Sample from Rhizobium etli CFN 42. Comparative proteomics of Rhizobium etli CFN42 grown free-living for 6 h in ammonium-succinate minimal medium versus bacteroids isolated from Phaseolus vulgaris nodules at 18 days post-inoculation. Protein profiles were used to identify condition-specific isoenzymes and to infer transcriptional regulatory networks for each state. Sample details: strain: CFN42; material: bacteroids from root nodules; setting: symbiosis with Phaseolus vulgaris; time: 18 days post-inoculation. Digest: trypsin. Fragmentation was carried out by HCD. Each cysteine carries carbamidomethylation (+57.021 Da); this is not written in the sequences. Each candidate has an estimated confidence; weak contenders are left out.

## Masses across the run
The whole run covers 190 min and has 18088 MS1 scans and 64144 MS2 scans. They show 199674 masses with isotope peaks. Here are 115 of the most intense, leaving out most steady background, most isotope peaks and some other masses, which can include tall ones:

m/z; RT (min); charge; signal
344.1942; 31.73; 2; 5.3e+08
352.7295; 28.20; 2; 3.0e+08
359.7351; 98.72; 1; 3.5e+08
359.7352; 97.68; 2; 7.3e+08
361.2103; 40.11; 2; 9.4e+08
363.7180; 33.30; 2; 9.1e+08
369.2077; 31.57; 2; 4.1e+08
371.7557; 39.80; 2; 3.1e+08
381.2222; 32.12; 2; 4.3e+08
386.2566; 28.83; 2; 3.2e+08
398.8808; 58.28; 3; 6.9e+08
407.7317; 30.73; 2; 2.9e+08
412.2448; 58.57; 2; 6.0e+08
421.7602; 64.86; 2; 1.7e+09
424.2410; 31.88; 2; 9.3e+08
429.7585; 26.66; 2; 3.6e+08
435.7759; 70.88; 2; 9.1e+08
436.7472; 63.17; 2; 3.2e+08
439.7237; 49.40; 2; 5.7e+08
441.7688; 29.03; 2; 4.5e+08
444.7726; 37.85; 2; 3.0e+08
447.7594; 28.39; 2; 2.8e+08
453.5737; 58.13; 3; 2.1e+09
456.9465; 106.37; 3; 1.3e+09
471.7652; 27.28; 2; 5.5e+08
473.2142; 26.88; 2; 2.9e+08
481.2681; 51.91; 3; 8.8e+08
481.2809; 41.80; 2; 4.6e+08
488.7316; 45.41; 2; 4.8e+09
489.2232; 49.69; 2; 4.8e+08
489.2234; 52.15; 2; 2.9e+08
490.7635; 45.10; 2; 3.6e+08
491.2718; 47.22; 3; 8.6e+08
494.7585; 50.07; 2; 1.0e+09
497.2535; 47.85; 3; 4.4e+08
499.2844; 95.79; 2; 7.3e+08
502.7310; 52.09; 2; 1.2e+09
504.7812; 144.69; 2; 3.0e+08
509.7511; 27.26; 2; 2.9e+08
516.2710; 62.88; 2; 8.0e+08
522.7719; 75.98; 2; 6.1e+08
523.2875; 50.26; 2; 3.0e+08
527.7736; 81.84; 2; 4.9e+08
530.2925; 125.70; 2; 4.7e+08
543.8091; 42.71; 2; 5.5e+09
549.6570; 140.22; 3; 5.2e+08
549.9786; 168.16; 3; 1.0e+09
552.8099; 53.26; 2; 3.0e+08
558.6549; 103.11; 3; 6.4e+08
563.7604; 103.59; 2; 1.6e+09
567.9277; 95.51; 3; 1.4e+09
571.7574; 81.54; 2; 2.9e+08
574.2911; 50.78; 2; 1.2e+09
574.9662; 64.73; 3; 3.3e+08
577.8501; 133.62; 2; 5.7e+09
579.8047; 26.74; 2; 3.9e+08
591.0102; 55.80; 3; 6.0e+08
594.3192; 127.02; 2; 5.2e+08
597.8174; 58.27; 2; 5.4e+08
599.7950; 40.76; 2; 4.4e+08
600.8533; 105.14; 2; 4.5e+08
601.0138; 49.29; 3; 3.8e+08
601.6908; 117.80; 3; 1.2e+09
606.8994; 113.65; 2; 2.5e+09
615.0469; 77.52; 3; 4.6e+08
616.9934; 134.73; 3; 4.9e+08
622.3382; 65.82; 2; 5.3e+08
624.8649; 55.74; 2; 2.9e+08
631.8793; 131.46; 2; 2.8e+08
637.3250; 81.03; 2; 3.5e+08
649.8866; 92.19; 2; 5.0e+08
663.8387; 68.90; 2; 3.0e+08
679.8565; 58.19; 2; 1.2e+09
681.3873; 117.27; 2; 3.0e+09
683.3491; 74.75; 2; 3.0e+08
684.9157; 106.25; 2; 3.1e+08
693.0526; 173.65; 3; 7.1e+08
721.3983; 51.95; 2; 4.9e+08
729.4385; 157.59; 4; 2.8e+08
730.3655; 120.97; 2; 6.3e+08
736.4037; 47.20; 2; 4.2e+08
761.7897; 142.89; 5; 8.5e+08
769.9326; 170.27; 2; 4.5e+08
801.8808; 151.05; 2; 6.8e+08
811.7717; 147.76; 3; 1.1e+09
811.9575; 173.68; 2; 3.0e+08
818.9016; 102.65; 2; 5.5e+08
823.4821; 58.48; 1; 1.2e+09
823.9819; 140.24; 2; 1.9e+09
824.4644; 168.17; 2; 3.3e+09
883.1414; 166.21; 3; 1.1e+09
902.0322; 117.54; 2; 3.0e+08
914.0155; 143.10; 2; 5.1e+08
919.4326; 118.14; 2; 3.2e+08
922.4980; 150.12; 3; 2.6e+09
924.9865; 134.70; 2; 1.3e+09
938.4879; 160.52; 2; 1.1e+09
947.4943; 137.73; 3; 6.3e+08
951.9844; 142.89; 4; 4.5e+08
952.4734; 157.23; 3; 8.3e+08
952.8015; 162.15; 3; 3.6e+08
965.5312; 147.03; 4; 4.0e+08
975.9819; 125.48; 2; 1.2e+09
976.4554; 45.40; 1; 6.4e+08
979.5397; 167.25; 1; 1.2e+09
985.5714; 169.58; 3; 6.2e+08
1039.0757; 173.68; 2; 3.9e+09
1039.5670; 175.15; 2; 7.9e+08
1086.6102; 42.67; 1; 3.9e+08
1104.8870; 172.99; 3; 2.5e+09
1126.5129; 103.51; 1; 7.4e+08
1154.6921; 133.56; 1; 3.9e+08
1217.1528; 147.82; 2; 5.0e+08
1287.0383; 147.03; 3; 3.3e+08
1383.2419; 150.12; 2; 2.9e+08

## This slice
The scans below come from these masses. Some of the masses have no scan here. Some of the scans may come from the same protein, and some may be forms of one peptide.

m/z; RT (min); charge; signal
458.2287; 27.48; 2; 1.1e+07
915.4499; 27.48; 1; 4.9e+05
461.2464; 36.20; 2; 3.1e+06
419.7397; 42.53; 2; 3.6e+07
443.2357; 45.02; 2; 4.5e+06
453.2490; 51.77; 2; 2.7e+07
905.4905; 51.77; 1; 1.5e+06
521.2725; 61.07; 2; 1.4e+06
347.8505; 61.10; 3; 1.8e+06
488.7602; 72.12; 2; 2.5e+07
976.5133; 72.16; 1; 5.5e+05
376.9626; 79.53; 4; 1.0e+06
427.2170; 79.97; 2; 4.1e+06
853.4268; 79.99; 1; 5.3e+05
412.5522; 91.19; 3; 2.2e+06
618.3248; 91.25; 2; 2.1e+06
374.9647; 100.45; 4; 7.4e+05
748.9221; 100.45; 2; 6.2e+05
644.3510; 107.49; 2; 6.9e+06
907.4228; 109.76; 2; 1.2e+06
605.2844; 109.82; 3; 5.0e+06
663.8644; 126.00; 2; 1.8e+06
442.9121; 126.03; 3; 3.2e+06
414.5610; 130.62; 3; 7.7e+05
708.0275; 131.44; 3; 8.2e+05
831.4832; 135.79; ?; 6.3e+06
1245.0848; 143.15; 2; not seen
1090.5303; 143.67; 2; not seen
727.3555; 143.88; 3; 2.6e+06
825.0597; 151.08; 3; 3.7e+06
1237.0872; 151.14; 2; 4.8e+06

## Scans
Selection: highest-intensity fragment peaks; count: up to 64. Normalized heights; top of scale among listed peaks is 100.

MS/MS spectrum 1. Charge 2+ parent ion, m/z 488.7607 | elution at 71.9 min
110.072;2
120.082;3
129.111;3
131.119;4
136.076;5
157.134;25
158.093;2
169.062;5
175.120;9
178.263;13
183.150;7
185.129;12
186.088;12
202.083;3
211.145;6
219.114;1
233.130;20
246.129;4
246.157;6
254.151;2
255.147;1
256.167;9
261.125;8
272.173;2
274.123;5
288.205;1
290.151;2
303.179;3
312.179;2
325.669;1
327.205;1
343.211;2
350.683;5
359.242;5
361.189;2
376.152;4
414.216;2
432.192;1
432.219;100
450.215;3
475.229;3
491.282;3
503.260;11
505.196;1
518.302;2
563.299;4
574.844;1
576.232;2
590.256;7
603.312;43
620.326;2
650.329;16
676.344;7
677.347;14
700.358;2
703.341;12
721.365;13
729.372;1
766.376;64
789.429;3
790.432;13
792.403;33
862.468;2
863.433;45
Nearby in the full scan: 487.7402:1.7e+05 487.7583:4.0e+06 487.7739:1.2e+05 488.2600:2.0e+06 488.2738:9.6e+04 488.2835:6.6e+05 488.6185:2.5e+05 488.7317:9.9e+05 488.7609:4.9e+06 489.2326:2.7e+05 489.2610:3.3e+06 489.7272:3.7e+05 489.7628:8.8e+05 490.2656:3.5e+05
Shortlist:
* IPYDEAIR | very strong, 99%
Protein: Aspartate--tRNA(Asp/Asn) ligase (aspS, Q2KA36)
Peak assignments:
175.120  y1
288.205  y2
359.242  y3
603.312  y5
766.376  y6
863.433  y7
432.219  y7^2
211.145  b2
158.093  y1-17
183.150  a2
157.134  int AI-28
185.129  int AI
233.130  int PY-28
261.125  int PY
376.152  int PYD
505.196  int PYDE
576.232  int PYDEA
136.076  imm Y

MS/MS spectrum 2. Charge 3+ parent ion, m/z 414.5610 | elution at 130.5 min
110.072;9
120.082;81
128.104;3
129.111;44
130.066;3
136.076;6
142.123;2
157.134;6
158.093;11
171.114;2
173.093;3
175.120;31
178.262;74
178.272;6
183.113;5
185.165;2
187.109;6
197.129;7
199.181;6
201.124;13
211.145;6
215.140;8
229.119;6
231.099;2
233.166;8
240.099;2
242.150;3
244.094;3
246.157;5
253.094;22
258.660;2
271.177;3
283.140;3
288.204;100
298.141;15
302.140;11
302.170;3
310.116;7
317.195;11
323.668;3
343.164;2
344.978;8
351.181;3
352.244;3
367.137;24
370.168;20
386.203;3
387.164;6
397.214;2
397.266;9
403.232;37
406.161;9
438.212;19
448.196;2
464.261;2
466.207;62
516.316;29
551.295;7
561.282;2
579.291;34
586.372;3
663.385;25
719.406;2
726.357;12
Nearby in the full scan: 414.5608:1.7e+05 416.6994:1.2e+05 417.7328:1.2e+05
Shortlist:
* DHGGVLFIDLR | very strong, 99%
Protein: Aspartate--tRNA(Asp/Asn) ligase (aspS, Q2KA36)
Peak assignments:
175.120  y1
288.204  y2
403.232  y3
516.316  y4
258.660  y4^2
663.385  y5
253.094  b2
310.116  b3
367.137  b4
466.207  b5
579.291  b6
726.357  b7
158.093  y1-17
271.177  y2-17
386.203  y3-17
448.196  b5-18
561.282  b6-18
438.212  a5
551.295  a6
201.124  int ID-28
229.119  int ID
351.181  int HGGV
110.072  imm H
120.082  imm F

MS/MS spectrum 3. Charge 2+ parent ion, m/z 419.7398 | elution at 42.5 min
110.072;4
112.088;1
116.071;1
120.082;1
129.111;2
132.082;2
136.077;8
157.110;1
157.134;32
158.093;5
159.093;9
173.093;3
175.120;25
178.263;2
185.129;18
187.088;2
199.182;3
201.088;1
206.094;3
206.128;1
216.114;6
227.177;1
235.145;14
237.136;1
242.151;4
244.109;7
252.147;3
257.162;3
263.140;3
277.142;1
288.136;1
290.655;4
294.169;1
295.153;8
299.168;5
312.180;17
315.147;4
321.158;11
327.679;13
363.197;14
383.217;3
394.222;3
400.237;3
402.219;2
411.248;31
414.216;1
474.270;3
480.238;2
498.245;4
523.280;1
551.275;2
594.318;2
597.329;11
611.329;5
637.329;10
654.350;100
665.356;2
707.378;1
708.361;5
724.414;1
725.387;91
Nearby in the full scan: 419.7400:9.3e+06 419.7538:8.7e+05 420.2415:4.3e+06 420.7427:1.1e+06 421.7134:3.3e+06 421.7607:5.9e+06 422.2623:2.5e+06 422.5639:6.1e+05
Shortlist:
* IAGWVHR | very strong, 99%
Protein: Aspartate--tRNA(Asp/Asn) ligase (aspS, Q2KA36)
Peak assignments:
175.120  y1
312.180  y2
411.248  y3
597.329  y4
299.168  y4^2
654.350  y5
327.679  y5^2
725.387  y6
363.197  y6^2
185.129  b2
242.151  b3
157.110  y1-18
158.093  y1-17
294.169  y2-18
295.153  y2-17
394.222  y3-17
290.655  y4-17^2
637.329  y5-17
708.361  y6-17
157.134  a2
216.114  int GW-28
237.136  int VH
244.109  int GW
315.147  int AGW
414.216  int AGWV
480.238  int GWVH
110.072  imm H
112.088  imm R-17
159.093  imm W

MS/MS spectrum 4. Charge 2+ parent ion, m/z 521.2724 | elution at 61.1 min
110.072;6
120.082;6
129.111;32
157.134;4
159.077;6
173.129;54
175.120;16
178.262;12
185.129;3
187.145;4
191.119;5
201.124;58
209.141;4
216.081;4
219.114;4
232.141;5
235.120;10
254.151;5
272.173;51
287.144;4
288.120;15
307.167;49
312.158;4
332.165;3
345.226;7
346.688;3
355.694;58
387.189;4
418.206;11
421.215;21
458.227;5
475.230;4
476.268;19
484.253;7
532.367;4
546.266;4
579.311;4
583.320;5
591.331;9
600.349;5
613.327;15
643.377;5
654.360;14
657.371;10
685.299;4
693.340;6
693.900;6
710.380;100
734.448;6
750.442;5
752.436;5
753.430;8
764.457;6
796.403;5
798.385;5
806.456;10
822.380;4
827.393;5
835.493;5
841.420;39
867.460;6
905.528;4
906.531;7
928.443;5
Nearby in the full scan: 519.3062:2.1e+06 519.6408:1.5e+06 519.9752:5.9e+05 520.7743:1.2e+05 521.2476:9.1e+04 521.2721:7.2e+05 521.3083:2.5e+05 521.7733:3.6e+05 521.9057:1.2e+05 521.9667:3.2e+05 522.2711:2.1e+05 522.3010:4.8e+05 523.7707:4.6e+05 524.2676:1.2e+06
Shortlist:
* TVMPHMIGR | very strong, 99%
Protein: Ribitol 2-dehydrogenase protein (rdh, Q2JZT7)
Peak assignments:
175.120  y1
232.141  y2
345.226  y3
476.268  y4
613.327  y5
307.167  y5^2
710.380  y6
355.694  y6^2
841.420  y7
421.215  y7^2
201.124  b2
332.165  b3
173.129  a2
235.120  int PH
110.072  imm H

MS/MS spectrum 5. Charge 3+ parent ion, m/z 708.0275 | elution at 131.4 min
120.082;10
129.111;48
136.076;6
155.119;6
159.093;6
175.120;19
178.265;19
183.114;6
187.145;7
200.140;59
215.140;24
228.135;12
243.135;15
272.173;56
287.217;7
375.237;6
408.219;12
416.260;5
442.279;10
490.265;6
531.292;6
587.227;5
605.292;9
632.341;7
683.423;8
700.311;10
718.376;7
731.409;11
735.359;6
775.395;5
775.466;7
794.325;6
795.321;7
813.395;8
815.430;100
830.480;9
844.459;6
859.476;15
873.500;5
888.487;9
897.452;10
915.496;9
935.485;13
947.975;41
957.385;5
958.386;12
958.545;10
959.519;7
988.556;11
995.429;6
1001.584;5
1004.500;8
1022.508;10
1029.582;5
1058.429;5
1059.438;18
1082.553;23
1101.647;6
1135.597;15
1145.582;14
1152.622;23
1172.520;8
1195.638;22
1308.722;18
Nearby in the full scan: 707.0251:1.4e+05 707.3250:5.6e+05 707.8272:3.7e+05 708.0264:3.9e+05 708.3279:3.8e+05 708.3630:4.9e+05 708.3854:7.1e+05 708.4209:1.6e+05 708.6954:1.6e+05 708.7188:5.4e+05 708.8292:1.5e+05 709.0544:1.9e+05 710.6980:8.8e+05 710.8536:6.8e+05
Shortlist: none found

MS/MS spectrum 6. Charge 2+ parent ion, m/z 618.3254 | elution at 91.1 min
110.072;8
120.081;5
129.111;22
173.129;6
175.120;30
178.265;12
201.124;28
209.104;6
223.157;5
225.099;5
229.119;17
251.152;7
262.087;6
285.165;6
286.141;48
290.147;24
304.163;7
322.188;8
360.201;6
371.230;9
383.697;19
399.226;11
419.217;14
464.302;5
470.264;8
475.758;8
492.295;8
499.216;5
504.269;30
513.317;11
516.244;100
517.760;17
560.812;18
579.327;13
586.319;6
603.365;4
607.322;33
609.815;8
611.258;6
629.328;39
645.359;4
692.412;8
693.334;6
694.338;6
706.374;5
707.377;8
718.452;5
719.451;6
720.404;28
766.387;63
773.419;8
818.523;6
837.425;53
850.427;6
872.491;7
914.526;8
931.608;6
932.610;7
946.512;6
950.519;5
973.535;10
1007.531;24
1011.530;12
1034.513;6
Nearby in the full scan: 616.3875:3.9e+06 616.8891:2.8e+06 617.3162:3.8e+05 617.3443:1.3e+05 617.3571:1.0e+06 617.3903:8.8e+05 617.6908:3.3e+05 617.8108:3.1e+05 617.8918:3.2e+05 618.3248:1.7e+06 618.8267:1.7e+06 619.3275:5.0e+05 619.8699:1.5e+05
Shortlist:
* DLGLAHIPEDR | very strong, 99%
Protein: Probable sugar ABC transporter, ATP-binding protein (RHE_CH00188, Q2KDS4)
Peak assignments:
175.120  y1
290.147  y2
516.244  y4
629.328  y5
766.387  y6
383.697  y6^2
837.425  y7
419.217  y7^2
475.758  y8^2
1007.531  y9
504.269  y9^2
560.812  y10^2
229.119  b2
286.141  b3
399.226  b4
470.264  b5
607.322  b6
304.163  b6^2
720.404  b7
946.512  b9
499.216  y4-17
201.124  a2
371.230  a4
579.327  a6
692.412  a7
609.815  p-17^2
209.104  int AH
223.157  int HI-28
251.152  int HI
322.188  int LAH
110.072  imm H

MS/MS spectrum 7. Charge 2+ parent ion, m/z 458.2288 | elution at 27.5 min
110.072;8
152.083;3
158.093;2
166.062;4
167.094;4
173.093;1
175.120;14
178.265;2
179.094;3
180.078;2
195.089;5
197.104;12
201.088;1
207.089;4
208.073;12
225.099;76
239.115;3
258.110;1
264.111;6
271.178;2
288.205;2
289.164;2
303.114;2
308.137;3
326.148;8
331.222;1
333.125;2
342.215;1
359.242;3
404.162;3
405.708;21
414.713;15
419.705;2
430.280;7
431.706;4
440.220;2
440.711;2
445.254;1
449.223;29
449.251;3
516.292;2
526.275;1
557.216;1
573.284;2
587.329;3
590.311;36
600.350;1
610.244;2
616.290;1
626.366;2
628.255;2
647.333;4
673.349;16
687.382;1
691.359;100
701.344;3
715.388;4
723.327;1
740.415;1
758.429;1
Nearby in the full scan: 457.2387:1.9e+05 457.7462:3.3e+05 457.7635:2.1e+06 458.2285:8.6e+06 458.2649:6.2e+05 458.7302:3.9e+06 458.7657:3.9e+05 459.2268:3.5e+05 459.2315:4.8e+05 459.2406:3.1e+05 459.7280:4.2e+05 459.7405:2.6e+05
Shortlist:
* SHTCAALR | very strong, 99%
Protein: Aspartate--tRNA(Asp/Asn) ligase (aspS, Q2KA36)
Peak assignments:
175.120  y1
288.205  y2
359.242  y3
430.280  y4
590.311  y5
691.359  y6
414.713  y7^2
225.099  b2
326.148  b3
557.216  b5
628.255  b6
158.093  y1-17
271.178  y2-17
342.215  y3-17
573.284  y5-17
673.349  y6-18
405.708  y7-18^2
207.089  b2-18
308.137  b3-18
610.244  b6-18
723.327  b7-18
197.104  a2
449.223  p-18^2
239.115  int HT
303.114  int CAA
333.125  int TCA
404.162  int TCAA
110.072  imm H
Apparently also in the isolation window: AEGAAAAGAAR/2 at m/z 458.24, with b2 201.088, b3 258.110, y5 445.254, y6 516.292, y7 587.329, y9 715.388

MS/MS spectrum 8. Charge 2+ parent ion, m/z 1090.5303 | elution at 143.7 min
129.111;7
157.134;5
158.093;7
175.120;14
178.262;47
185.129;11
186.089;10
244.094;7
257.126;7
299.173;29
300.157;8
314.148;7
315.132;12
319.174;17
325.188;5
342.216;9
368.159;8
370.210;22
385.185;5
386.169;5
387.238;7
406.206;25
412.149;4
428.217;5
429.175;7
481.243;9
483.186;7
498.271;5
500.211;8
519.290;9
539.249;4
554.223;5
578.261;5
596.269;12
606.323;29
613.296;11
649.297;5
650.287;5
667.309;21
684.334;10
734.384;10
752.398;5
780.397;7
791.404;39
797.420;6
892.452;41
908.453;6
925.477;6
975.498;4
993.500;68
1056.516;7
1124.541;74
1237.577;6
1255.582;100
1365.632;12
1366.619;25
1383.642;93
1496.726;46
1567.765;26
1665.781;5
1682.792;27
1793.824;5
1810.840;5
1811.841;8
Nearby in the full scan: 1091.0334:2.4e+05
Shortlist:
* LANAQDALQMMTTGQSLSGSR | very strong, 99%
Protein: Enoyl-CoA hydratase protein (fadB2, Q2KCQ9)
Peak assignments:
175.120  y1
319.174  y3
406.206  y4
519.290  y5
606.323  y6
734.384  y7
791.404  y8
892.452  y9
993.500  y10
1124.541  y11
1255.582  y12
1383.642  y13
1496.726  y14
1567.765  y15
1682.792  y16
1810.840  y17
185.129  b2
299.173  b3
370.210  b4
498.271  b5
613.296  b6
684.334  b7
797.420  b8
925.477  b9
1056.516  b10
158.093  y1-17
975.498  y10-18
1237.577  y12-18
1365.632  y13-18
1366.619  y13-17
1793.824  y17-17
481.243  b5-17
596.269  b6-17
667.309  b7-17
780.397  b8-17
908.453  b9-17
157.134  a2
342.216  a4
186.089  int AN
244.094  int QD
257.126  int ANA
300.157  int DAL
314.148  int NAQ
315.132  int AQD
385.185  int ANAQ
386.169  int AQDA
428.217  int QDAL
429.175  int NAQD
1811.841  y17 M+1

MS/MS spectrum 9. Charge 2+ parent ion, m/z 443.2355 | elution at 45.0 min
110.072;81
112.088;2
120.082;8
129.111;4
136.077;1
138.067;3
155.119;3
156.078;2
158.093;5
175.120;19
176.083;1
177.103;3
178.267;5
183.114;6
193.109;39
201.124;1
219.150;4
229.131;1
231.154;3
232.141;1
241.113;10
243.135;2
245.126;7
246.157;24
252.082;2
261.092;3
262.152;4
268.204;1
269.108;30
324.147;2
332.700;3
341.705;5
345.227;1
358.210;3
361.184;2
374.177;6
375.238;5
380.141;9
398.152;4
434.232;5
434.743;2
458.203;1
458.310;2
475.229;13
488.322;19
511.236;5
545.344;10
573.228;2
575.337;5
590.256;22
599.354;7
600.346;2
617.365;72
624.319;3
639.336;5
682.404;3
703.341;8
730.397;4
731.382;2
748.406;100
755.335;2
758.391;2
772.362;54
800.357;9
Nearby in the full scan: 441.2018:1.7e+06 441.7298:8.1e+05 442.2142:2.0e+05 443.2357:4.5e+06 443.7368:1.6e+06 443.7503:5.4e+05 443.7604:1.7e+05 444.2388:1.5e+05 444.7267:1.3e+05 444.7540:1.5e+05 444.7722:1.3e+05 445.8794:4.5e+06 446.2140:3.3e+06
Shortlist:
* HMELISR | very strong, 99%
Protein: Enoyl-CoA hydratase protein (fadB2, Q2KCQ9)
Peak assignments:
175.120  y1
262.152  y2
375.238  y3
488.322  y4
617.365  y5
748.406  y6
269.108  b2
398.152  b3
511.236  b4
624.319  b5
158.093  y1-17
245.126  y2-17
358.210  y3-17
599.354  y5-18
730.397  y6-18
731.382  y6-17
380.141  b3-18
241.113  a2
434.232  p-18^2
183.114  int IS-18
201.124  int IS
243.135  int EL
261.092  int ME
374.177  int MEL
110.072  imm H
112.088  imm R-17

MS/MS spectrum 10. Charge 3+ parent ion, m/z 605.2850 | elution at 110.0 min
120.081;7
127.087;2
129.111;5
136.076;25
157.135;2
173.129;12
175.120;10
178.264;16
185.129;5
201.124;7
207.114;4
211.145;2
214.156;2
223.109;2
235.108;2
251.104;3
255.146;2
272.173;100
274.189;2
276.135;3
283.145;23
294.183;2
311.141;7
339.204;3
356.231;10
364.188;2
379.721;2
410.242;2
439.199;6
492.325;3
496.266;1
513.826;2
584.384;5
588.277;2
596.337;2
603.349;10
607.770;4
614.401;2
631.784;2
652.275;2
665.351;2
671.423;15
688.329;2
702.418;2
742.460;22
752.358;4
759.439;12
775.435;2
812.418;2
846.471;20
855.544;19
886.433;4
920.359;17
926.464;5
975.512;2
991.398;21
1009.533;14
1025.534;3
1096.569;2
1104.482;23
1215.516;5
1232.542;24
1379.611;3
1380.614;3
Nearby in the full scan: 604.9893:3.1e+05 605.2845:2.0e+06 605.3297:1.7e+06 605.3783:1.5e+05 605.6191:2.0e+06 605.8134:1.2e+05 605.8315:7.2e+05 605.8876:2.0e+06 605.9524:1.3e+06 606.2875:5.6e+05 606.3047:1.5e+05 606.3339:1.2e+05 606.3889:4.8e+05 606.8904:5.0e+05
Shortlist:
* YFQIAPCFRDEDPR | strong, 90%
Protein: Aspartate--tRNA(Asp/Asn) ligase (aspS, Q2KA36)
Peak assignments:
175.120  y1
272.173  y2
631.784  y10^2
688.329  y11^2
752.358  y12^2
311.141  b2
439.199  b3
255.146  y2-17
283.145  a2
410.242  int QIAP
120.081  imm F
136.076  imm Y
Apparently also in the isolation window: SLYSGVSLEVR/2 at m/z 605.33, with b2 201.124, y2 274.189, b3 364.188, y5 603.349, y6 702.418, y7 759.439, y8 846.471, y9 1009.533

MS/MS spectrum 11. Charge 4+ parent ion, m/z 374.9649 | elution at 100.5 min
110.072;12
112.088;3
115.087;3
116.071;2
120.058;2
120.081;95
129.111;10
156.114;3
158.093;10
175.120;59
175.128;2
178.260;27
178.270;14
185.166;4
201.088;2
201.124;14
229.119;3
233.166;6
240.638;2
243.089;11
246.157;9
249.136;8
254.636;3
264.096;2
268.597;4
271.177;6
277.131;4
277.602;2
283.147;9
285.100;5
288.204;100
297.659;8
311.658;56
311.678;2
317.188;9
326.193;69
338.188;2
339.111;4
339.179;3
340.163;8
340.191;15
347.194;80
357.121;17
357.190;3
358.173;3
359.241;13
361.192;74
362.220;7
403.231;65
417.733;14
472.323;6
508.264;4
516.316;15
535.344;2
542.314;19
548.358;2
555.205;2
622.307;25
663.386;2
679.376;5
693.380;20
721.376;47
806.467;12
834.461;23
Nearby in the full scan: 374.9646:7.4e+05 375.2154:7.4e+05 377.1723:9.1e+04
Relative to scan 2, this peptide measures about 255.17 Da heavier. Shared peaks include that scan's y1, y2, y3, y4 and y5. Shifted by that mass: scan 2's b2 to 508.264 (b4 here), b4 to 622.307 (b6 here), b5 to 721.376 (b7 here), b6 to 834.461 (b8 here).
Shortlist:
* VRDHGGVLFIDLR | very strong, 99%
Protein: Aspartate--tRNA(Asp/Asn) ligase (aspS, Q2KA36)
Peak assignments:
175.120  y1
288.204  y2
403.231  y3
516.316  y4
663.386  y5
508.264  b4
254.636  b4^2
283.147  b5^2
622.307  b6
311.658  b6^2
721.376  b7
361.192  b7^2
834.461  b8
417.733  b8^2
158.093  y1-17
271.177  y2-17
693.380  a7
806.467  a8
201.124  int ID-28
229.119  int ID
110.072  imm H
112.088  imm R-17
120.081  imm F

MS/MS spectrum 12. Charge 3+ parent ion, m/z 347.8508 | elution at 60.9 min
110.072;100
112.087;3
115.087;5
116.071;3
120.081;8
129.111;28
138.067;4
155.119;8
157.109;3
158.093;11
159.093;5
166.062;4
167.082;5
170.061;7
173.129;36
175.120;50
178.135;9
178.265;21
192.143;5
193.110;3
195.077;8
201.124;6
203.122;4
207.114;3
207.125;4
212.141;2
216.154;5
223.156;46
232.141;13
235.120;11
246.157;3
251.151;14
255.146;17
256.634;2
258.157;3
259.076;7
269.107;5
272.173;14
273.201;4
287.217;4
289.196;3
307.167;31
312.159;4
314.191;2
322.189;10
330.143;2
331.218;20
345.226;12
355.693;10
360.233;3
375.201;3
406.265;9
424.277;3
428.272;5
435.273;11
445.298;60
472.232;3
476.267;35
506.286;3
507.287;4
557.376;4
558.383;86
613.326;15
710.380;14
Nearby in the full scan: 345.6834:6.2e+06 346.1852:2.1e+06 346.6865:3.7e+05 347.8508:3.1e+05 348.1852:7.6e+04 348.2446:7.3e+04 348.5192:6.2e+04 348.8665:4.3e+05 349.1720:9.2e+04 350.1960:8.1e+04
Same neutral mass as scan 4, at another charge and at about the same time. The peaks in common include that scan's y1, y2, y3, y4, y5, y5^2, y6 and y6^2.
Shortlist:
* TVMPHMIGR | very strong, 99%
Protein: Ribitol 2-dehydrogenase protein (rdh, Q2JZT7)
Peak assignments:
175.120  y1
232.141  y2
345.226  y3
476.267  y4
613.326  y5
307.167  y5^2
710.380  y6
355.693  y6^2
201.124  b2
157.109  y1-18
158.093  y1-17
173.129  a2
110.072  imm H
112.087  imm R-17

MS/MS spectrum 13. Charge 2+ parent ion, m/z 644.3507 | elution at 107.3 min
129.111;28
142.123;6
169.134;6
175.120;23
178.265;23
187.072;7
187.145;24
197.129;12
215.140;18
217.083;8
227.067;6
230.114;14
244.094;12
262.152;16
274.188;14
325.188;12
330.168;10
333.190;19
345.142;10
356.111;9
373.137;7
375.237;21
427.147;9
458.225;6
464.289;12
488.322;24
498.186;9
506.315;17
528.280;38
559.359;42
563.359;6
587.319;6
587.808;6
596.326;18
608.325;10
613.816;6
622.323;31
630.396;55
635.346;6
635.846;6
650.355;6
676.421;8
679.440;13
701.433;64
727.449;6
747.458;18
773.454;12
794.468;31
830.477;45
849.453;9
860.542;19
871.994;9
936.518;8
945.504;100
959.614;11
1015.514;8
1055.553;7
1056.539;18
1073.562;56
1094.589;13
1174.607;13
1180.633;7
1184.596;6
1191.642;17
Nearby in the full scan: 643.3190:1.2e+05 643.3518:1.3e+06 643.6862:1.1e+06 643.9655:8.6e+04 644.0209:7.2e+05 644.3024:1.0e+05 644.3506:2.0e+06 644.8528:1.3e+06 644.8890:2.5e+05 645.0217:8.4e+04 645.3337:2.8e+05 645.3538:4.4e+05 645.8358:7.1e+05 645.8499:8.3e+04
Shortlist:
* LTQDEAAALLSR | very strong, 99%
Protein: Enoyl-CoA hydratase protein (fadB2, Q2KCQ9)
Peak assignments:
175.120  y1
262.152  y2
375.237  y3
488.322  y4
559.359  y5
630.396  y6
701.433  y7
830.477  y8
945.504  y9
1073.562  y10
1174.607  y11
587.808  y11^2
215.140  b2
458.225  b4
1055.553  y10-18
1056.539  y10-17
528.280  y10-18^2
197.129  b2-18
325.188  b3-18
187.145  a2
635.346  p-18^2
230.114  int TQ
244.094  int QD
345.142  int TQD
373.137  int QDE
635.846  p-18^2 M+1

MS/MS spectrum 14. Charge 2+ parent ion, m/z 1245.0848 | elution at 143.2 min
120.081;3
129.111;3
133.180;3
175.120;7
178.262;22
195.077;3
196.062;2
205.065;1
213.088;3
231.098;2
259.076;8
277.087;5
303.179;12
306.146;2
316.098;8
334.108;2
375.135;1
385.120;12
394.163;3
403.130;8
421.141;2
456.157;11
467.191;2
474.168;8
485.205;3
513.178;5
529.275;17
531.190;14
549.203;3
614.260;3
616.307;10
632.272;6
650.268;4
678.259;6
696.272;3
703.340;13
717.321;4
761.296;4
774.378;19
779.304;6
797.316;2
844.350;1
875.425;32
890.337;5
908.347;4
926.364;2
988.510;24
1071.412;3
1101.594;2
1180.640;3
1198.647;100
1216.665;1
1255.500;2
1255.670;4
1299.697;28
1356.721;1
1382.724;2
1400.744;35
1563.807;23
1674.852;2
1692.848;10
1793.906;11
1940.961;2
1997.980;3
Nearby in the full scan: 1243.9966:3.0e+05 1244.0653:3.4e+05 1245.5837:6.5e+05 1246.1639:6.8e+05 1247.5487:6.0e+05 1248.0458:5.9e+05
Shortlist:
* EM(ox)GSAGFTEYTTPILTASSPEGAR | very strong, 99%
Protein: Aspartate--tRNA(Asp/Asn) ligase (aspS, Q2KA36)
Peak assignments:
175.120  y1
303.179  y3
529.275  y5
616.307  y6
703.340  y7
774.378  y8
875.425  y9
988.510  y10
1101.594  y11
1198.647  y12
1299.697  y13
1400.744  y14
1563.807  y15
1692.848  y16
1793.906  y17
1940.961  y18
1997.980  y19
277.087  b2
334.108  b3
421.141  b4
549.203  b6
696.272  b7
797.316  b8
926.364  b9
1180.640  y12-18
1382.724  y14-18
1674.852  y16-18
213.088  b2-64
259.076  b2-18
316.098  b3-18
403.130  b4-18
474.168  b5-18
531.190  b6-18
632.272  b7-64
678.259  b7-18
779.304  b8-18
908.347  b9-18
1071.412  b10-18
205.065  int M(ox)G
231.098  int TE
306.146  int GFT
394.163  int TEY
120.081  imm F

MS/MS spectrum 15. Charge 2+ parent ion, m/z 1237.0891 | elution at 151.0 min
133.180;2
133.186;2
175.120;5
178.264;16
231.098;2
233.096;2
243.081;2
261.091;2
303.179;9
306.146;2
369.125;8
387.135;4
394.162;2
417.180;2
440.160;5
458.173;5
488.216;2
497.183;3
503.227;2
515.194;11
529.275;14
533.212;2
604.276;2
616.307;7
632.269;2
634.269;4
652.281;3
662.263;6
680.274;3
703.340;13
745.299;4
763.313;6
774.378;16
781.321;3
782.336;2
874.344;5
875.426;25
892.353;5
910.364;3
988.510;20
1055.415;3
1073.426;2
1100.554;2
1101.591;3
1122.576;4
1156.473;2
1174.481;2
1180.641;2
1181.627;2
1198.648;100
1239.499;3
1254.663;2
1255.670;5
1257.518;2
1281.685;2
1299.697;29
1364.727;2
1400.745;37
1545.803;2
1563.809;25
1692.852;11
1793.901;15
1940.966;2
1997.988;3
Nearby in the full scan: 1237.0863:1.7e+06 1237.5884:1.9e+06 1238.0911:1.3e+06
Compared with scan 14, this peptide measures about 15.99 Da lighter. Recurring here: scan 14's y12, y13, y14, y15, y16, y17, y18 and y19. Moved by the same mass: scan 14's b2 to 261.091, b7 to 680.274, b8 to 781.321, b9 to 910.364.
Shortlist:
* EMGSAGFTEYTTPILTASSPEGAR | very strong, 99%
Protein: Aspartate--tRNA(Asp/Asn) ligase (aspS, Q2KA36)
Peak assignments:
175.120  y1
303.179  y3
529.275  y5
616.307  y6
703.340  y7
774.378  y8
875.426  y9
988.510  y10
1101.591  y11
1198.648  y12
1299.697  y13
1400.745  y14
1563.809  y15
1692.852  y16
1793.901  y17
1940.966  y18
1997.988  y19
261.091  b2
680.274  b7
781.321  b8
910.364  b9
1073.426  b10
1174.481  b11
1180.641  y12-18
1181.627  y12-17
1281.685  y13-18
1545.803  y15-18
243.081  b2-18
387.135  b4-18
458.173  b5-18
515.194  b6-18
662.263  b7-18
763.313  b8-18
892.353  b9-18
1055.415  b10-18
1156.473  b11-18
1257.518  b12-18
233.096  a2
652.281  a7
231.098  int TE
306.146  int GFT
394.162  int TEY

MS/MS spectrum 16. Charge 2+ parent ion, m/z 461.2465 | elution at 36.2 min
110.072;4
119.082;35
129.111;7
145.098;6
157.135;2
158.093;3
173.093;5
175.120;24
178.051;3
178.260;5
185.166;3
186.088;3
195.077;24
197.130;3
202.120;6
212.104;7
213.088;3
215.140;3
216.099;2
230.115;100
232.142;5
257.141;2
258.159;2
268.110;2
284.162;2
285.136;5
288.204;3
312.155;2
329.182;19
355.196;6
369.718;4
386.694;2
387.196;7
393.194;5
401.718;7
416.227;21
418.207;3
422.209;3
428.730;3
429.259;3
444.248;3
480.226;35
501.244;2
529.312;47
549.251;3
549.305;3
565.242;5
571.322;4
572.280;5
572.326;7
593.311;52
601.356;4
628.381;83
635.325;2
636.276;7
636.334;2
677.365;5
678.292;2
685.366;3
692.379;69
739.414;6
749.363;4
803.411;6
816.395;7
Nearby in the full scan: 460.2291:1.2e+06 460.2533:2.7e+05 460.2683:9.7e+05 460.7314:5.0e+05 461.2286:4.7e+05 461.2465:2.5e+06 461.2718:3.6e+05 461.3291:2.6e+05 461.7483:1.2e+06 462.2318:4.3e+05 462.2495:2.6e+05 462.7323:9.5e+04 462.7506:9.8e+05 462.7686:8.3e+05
Shortlist:
* TQVISAM(ox)R | very strong, 99%
Protein: Aspartate--tRNA(Asp/Asn) ligase (aspS, Q2KA36)
Peak assignments:
175.120  y1
393.194  y3
480.226  y4
593.311  y5
692.379  y6
230.115  b2
329.182  b3
158.093  y1-17
258.159  y2-64
416.227  y4-64
529.312  y5-64
628.381  y6-64
803.411  y7-17
401.718  y7-18^2
212.104  b2-18
213.088  b2-17
312.155  b3-17
202.120  a2

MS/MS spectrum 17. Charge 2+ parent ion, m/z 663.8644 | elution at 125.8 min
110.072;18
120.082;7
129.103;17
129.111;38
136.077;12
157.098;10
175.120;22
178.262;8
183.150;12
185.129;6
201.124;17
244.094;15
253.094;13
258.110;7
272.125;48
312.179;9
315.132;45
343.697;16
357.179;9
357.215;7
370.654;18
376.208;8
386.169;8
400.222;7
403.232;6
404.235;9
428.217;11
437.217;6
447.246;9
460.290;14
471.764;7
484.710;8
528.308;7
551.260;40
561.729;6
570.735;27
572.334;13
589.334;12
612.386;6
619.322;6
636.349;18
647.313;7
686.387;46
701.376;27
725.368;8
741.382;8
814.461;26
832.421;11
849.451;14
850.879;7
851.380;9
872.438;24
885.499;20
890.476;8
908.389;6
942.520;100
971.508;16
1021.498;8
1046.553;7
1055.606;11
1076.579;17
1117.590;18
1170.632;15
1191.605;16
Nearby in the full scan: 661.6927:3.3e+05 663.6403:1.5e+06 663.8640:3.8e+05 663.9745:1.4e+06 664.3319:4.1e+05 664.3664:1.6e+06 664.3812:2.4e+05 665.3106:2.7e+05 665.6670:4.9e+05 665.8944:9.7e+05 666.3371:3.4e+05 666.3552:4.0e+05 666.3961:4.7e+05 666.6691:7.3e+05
Shortlist:
* GVDIGAIEFIHR | very strong, 99%
Protein: Probable sugar ABC transporter, ATP-binding protein (RHE_CH00188, Q2KDS4)
Peak assignments:
175.120  y1
312.179  y2
572.334  y4
701.376  y5
814.461  y6
885.499  y7
942.520  y8
471.764  y8^2
1055.606  y9
528.308  y9^2
1170.632  y10
157.098  b2
272.125  b3
129.103  a2
357.179  int DIGA
110.072  imm H
120.082  imm F

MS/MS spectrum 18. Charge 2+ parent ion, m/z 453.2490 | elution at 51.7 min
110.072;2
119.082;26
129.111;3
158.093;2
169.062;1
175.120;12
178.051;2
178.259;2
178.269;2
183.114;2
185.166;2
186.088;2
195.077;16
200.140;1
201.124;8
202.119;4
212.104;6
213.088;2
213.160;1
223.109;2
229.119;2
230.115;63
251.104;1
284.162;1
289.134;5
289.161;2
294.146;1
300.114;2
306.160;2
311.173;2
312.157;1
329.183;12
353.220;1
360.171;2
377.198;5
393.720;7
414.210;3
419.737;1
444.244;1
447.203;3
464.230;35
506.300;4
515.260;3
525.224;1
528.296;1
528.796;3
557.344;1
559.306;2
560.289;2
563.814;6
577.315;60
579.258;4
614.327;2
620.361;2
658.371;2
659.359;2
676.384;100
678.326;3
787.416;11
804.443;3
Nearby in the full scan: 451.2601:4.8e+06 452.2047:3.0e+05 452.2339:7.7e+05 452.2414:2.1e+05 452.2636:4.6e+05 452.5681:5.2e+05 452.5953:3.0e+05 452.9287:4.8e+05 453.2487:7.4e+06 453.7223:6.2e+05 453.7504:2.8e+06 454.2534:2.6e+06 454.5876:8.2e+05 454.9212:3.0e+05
Relative to scan 16, the neutral mass is about 16.00 Da lighter. Recurring here: that scan's b2, b3 and y1. Moved by the same mass: scan 16's y3 to 377.198, y4 to 464.230, y5 to 577.315, y6 to 676.384.
Shortlist:
* TQVISAMR | very strong, 99%
Protein: Aspartate--tRNA(Asp/Asn) ligase (aspS, Q2KA36)
Peak assignments:
175.120  y1
306.160  y2
377.198  y3
464.230  y4
577.315  y5
289.161  y5^2
676.384  y6
804.443  y7
230.115  b2
329.183  b3
158.093  y1-17
289.134  y2-17
360.171  y3-17
447.203  y4-17
559.306  y5-18
560.289  y5-17
658.371  y6-18
659.359  y6-17
787.416  y7-17
393.720  y7-18^2
212.104  b2-18
213.088  b2-17
311.173  b3-18
312.157  b3-17
202.119  a2
444.244  p-18^2
183.114  int IS-18
185.166  int VI-28
201.124  int IS
213.160  int VI

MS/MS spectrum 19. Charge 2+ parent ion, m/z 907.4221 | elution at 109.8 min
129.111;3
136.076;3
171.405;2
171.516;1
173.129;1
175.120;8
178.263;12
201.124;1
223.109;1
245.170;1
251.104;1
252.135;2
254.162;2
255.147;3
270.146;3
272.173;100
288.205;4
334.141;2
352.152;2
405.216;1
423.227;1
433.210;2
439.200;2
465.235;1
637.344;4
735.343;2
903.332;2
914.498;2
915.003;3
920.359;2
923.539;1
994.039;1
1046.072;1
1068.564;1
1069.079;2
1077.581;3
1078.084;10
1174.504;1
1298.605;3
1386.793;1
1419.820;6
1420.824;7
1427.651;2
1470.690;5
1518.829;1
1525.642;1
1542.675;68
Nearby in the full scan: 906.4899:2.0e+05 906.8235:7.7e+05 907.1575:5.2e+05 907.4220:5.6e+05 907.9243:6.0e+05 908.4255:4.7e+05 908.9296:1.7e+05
Same neutral mass as scan 10, at another charge and at about the same time. Shared peaks include scan 10's b3, y1 and y2.
Shortlist:
* YFQIAPCFRDEDPR | strong, 90%
Protein: Aspartate--tRNA(Asp/Asn) ligase (aspS, Q2KA36)
Peak assignments:
175.120  y1
272.173  y2
439.200  b3
1298.605  b10
1427.651  b11
1542.675  b12
254.162  y2-18
255.147  y2-17
1174.504  y9-17
1525.642  b12-17
136.076  imm Y

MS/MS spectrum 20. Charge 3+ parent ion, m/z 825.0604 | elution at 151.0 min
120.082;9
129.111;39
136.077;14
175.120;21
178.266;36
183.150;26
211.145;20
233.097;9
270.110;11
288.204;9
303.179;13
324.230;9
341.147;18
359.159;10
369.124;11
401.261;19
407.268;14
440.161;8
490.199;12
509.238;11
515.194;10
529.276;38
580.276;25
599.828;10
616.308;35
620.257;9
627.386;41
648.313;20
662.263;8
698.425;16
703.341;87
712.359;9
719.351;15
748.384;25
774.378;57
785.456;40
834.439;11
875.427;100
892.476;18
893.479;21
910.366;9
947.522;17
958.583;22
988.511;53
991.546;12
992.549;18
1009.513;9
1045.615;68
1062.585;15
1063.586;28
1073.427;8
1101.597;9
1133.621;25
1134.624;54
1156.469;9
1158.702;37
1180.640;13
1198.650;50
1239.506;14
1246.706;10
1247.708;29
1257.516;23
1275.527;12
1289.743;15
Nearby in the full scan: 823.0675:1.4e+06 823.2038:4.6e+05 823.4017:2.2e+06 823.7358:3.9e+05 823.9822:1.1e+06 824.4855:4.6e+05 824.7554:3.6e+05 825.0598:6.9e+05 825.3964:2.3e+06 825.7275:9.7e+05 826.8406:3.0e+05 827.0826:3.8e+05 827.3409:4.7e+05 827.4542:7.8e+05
The same neutral mass as scan 15, in a different charge state and at about the same time. The peaks in common include that scan's y5, y6, y7, y8, y9, y10, y11 and y12.
Shortlist:
* EMGSAGFTEYTTPILTASSPEGAR | very strong, 99%
Protein: Aspartate--tRNA(Asp/Asn) ligase (aspS, Q2KA36)
Peak assignments:
175.120  y1
303.179  y3
529.276  y5
616.308  y6
703.341  y7
774.378  y8
875.427  y9
988.511  y10
1101.597  y11
1198.650  y12
599.828  y12^2
910.366  b9
1073.427  b10
1275.527  b12
1180.640  y12-18
515.194  b6-18
662.263  b7-18
1156.469  b11-18
1257.516  b12-18
233.097  a2
183.150  int PI-28
211.145  int PI
324.230  int PIL
120.082  imm F
136.077  imm Y

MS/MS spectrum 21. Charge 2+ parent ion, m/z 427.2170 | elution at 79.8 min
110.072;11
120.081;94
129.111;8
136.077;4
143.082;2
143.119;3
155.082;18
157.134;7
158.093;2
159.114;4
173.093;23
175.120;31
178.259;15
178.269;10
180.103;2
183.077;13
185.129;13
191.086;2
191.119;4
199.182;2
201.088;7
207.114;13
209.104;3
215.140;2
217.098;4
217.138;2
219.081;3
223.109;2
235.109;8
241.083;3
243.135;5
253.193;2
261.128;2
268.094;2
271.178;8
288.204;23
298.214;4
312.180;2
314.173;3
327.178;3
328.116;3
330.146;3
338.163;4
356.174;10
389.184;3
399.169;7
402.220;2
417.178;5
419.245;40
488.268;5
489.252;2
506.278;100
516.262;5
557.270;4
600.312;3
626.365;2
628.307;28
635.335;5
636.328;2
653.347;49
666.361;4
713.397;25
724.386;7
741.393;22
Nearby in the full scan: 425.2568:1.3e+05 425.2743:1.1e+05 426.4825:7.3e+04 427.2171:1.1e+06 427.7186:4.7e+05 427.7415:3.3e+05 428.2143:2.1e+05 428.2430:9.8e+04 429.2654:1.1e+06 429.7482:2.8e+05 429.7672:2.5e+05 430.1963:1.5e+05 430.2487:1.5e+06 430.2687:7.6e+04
Shortlist:
* EAFSMIR | very strong, 99%
Protein: Enoyl-CoA hydratase protein (fadB2, Q2KCQ9)
Peak assignments:
175.120  y1
288.204  y2
419.245  y3
506.278  y4
653.347  y5
327.178  y5^2
724.386  y6
201.088  b2
158.093  y1-17
271.178  y2-17
402.220  y3-17
488.268  y4-18
489.252  y4-17
635.335  y5-18
183.077  b2-18
330.146  b3-18
417.178  b4-18
173.093  a2
191.086  int SM-28
207.114  int FS-28
217.098  int FS-18
219.081  int SM
235.109  int FS
120.081  imm F

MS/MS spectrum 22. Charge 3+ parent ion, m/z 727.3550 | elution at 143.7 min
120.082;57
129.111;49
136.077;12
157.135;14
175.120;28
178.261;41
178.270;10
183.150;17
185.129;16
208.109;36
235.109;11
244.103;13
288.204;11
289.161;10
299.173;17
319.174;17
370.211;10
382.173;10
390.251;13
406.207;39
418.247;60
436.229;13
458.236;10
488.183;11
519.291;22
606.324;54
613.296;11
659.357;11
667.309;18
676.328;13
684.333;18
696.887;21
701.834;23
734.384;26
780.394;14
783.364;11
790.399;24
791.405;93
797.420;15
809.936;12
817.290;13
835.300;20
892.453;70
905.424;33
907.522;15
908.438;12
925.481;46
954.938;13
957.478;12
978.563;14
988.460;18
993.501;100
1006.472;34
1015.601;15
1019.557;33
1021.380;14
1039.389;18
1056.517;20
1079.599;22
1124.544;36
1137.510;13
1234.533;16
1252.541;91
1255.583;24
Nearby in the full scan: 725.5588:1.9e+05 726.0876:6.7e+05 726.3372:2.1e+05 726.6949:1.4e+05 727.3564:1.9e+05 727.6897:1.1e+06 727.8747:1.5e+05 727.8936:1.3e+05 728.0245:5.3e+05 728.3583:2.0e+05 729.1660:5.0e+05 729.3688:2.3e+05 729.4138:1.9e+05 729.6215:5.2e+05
Same neutral mass as scan 8, at another charge and at about the same time. The peaks in common include that scan's y5, y6, y7, y8, y9, y10, y11 and y12.
Shortlist:
* LANAQDALQMMTTGQSLSGSR | very strong, 99%
Protein: Enoyl-CoA hydratase protein (fadB2, Q2KCQ9)
Peak assignments:
175.120  y1
319.174  y3
406.207  y4
519.291  y5
606.324  y6
734.384  y7
791.405  y8
892.453  y9
993.501  y10
1124.544  y11
1255.583  y12
185.129  b2
299.173  b3
370.211  b4
613.296  b6
684.333  b7
797.420  b8
925.481  b9
1056.517  b10
667.309  b7-17
780.394  b8-17
157.135  a2

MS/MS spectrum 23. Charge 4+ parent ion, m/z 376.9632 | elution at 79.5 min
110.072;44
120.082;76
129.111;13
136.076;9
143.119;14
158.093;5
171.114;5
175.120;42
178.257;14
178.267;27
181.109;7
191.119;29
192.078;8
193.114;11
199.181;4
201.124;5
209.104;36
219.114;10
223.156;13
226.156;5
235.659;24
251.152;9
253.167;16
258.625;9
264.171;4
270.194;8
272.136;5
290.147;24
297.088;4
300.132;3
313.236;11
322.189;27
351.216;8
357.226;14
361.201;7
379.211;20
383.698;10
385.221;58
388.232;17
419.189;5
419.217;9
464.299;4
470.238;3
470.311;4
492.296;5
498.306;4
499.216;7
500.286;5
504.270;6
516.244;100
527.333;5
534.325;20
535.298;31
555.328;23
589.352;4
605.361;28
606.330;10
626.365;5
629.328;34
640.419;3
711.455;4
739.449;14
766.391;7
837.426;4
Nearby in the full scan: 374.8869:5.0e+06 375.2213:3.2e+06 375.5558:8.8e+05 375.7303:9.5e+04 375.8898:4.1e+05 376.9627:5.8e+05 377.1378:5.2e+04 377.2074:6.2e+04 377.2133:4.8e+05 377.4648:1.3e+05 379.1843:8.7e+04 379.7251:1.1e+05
Compared with scan 6, the neutral mass is about 269.19 Da heavier. Shared peaks include that scan's y2, y4, y5, y6, y6^2, y7, y7^2 and y9^2. Shifted by that mass: that scan's b2 to 498.306 (b4 here), b3 to 555.328 (b5 here), b5 to 739.449 (b7 here).
Shortlist:
* LRDLGLAHIPEDR | very strong, 99%
Protein: Probable sugar ABC transporter, ATP-binding protein (RHE_CH00188, Q2KDS4)
Peak assignments:
175.120  y1
290.147  y2
419.189  y3
516.244  y4
258.625  y4^2
629.328  y5
766.391  y6
383.698  y6^2
837.426  y7
419.217  y7^2
504.270  y9^2
270.194  b2
385.221  b3
193.114  b3^2
498.306  b4
555.328  b5
739.449  b7
158.093  y1-17
272.136  y2-18
499.216  y4-17
253.167  b2-17
357.226  a3
470.311  a4
527.333  a5
711.455  a7
143.119  int LG-28
171.114  int LG
181.109  int AH-28
209.104  int AH
223.156  int HI-28
251.152  int HI
322.189  int LAH
379.211  int GLAH
110.072  imm H

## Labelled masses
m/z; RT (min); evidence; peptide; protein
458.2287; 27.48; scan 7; SHTCAALR; aspS
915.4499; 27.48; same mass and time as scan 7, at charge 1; SHTCAALR; aspS
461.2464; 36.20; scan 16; TQVISAM(ox)R; aspS
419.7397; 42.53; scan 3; IAGWVHR; aspS
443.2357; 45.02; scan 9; HMELISR; fadB2
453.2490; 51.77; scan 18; TQVISAMR; aspS
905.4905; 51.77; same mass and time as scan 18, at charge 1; TQVISAMR; aspS
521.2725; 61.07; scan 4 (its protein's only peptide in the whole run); TVMPHMIGR; rdh (rests on one peptide)
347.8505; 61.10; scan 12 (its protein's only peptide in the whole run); TVMPHMIGR; rdh (rests on one peptide)
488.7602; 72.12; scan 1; IPYDEAIR; aspS
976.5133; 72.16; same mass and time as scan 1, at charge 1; IPYDEAIR; aspS
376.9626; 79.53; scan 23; LRDLGLAHIPEDR; Probable sugar ABC transporter, ATP-binding protein (Q2KDS4)
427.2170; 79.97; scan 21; EAFSMIR; fadB2
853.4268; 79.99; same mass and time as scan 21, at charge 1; EAFSMIR; fadB2
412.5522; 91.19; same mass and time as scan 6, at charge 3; DLGLAHIPEDR; Probable sugar ABC transporter, ATP-binding protein (Q2KDS4)
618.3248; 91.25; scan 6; DLGLAHIPEDR; Probable sugar ABC transporter, ATP-binding protein (Q2KDS4)
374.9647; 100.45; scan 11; VRDHGGVLFIDLR; aspS
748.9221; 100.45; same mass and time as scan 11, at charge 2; VRDHGGVLFIDLR; aspS
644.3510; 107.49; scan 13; LTQDEAAALLSR; fadB2
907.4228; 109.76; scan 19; YFQIAPCFRDEDPR; aspS
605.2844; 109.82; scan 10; YFQIAPCFRDEDPR; aspS
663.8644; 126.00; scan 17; GVDIGAIEFIHR; Probable sugar ABC transporter, ATP-binding protein (Q2KDS4)
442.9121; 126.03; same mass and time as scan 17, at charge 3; GVDIGAIEFIHR; Probable sugar ABC transporter, ATP-binding protein (Q2KDS4)
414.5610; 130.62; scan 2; DHGGVLFIDLR; aspS
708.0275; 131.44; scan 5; not assigned; -
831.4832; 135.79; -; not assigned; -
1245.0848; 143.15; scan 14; EM(ox)GSAGFTEYTTPILTASSPEGAR; aspS
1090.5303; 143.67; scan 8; LANAQDALQMMTTGQSLSGSR; fadB2
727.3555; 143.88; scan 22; LANAQDALQMMTTGQSLSGSR; fadB2
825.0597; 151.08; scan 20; EMGSAGFTEYTTPILTASSPEGAR; aspS
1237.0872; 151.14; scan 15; EMGSAGFTEYTTPILTASSPEGAR; aspS

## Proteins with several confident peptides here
- Scans 1, 2, 3, 7, 10, 11, 14, 15, 16, 18, 19 and 20: 8 peptides of Aspartate--tRNA(Asp/Asn) ligase (aspS, Q2KA36). These scans cover residues 12-19, 29-48, 152-159, 161-184, 219-232 and 283-290 of its 602 residues.
- Scans 6, 17 and 23: 3 peptides of Probable sugar ABC transporter, ATP-binding protein (RHE_CH00188, Q2KDS4). These scans cover residues 331-343 and 433-444 of its 503 residues.
- Scans 8, 9, 13, 21 and 22: 4 peptides of Enoyl-CoA hydratase protein (fadB2, Q2KCQ9). These scans cover residues 170-190, 297-303, 383-394 and 582-588 of its 738 residues.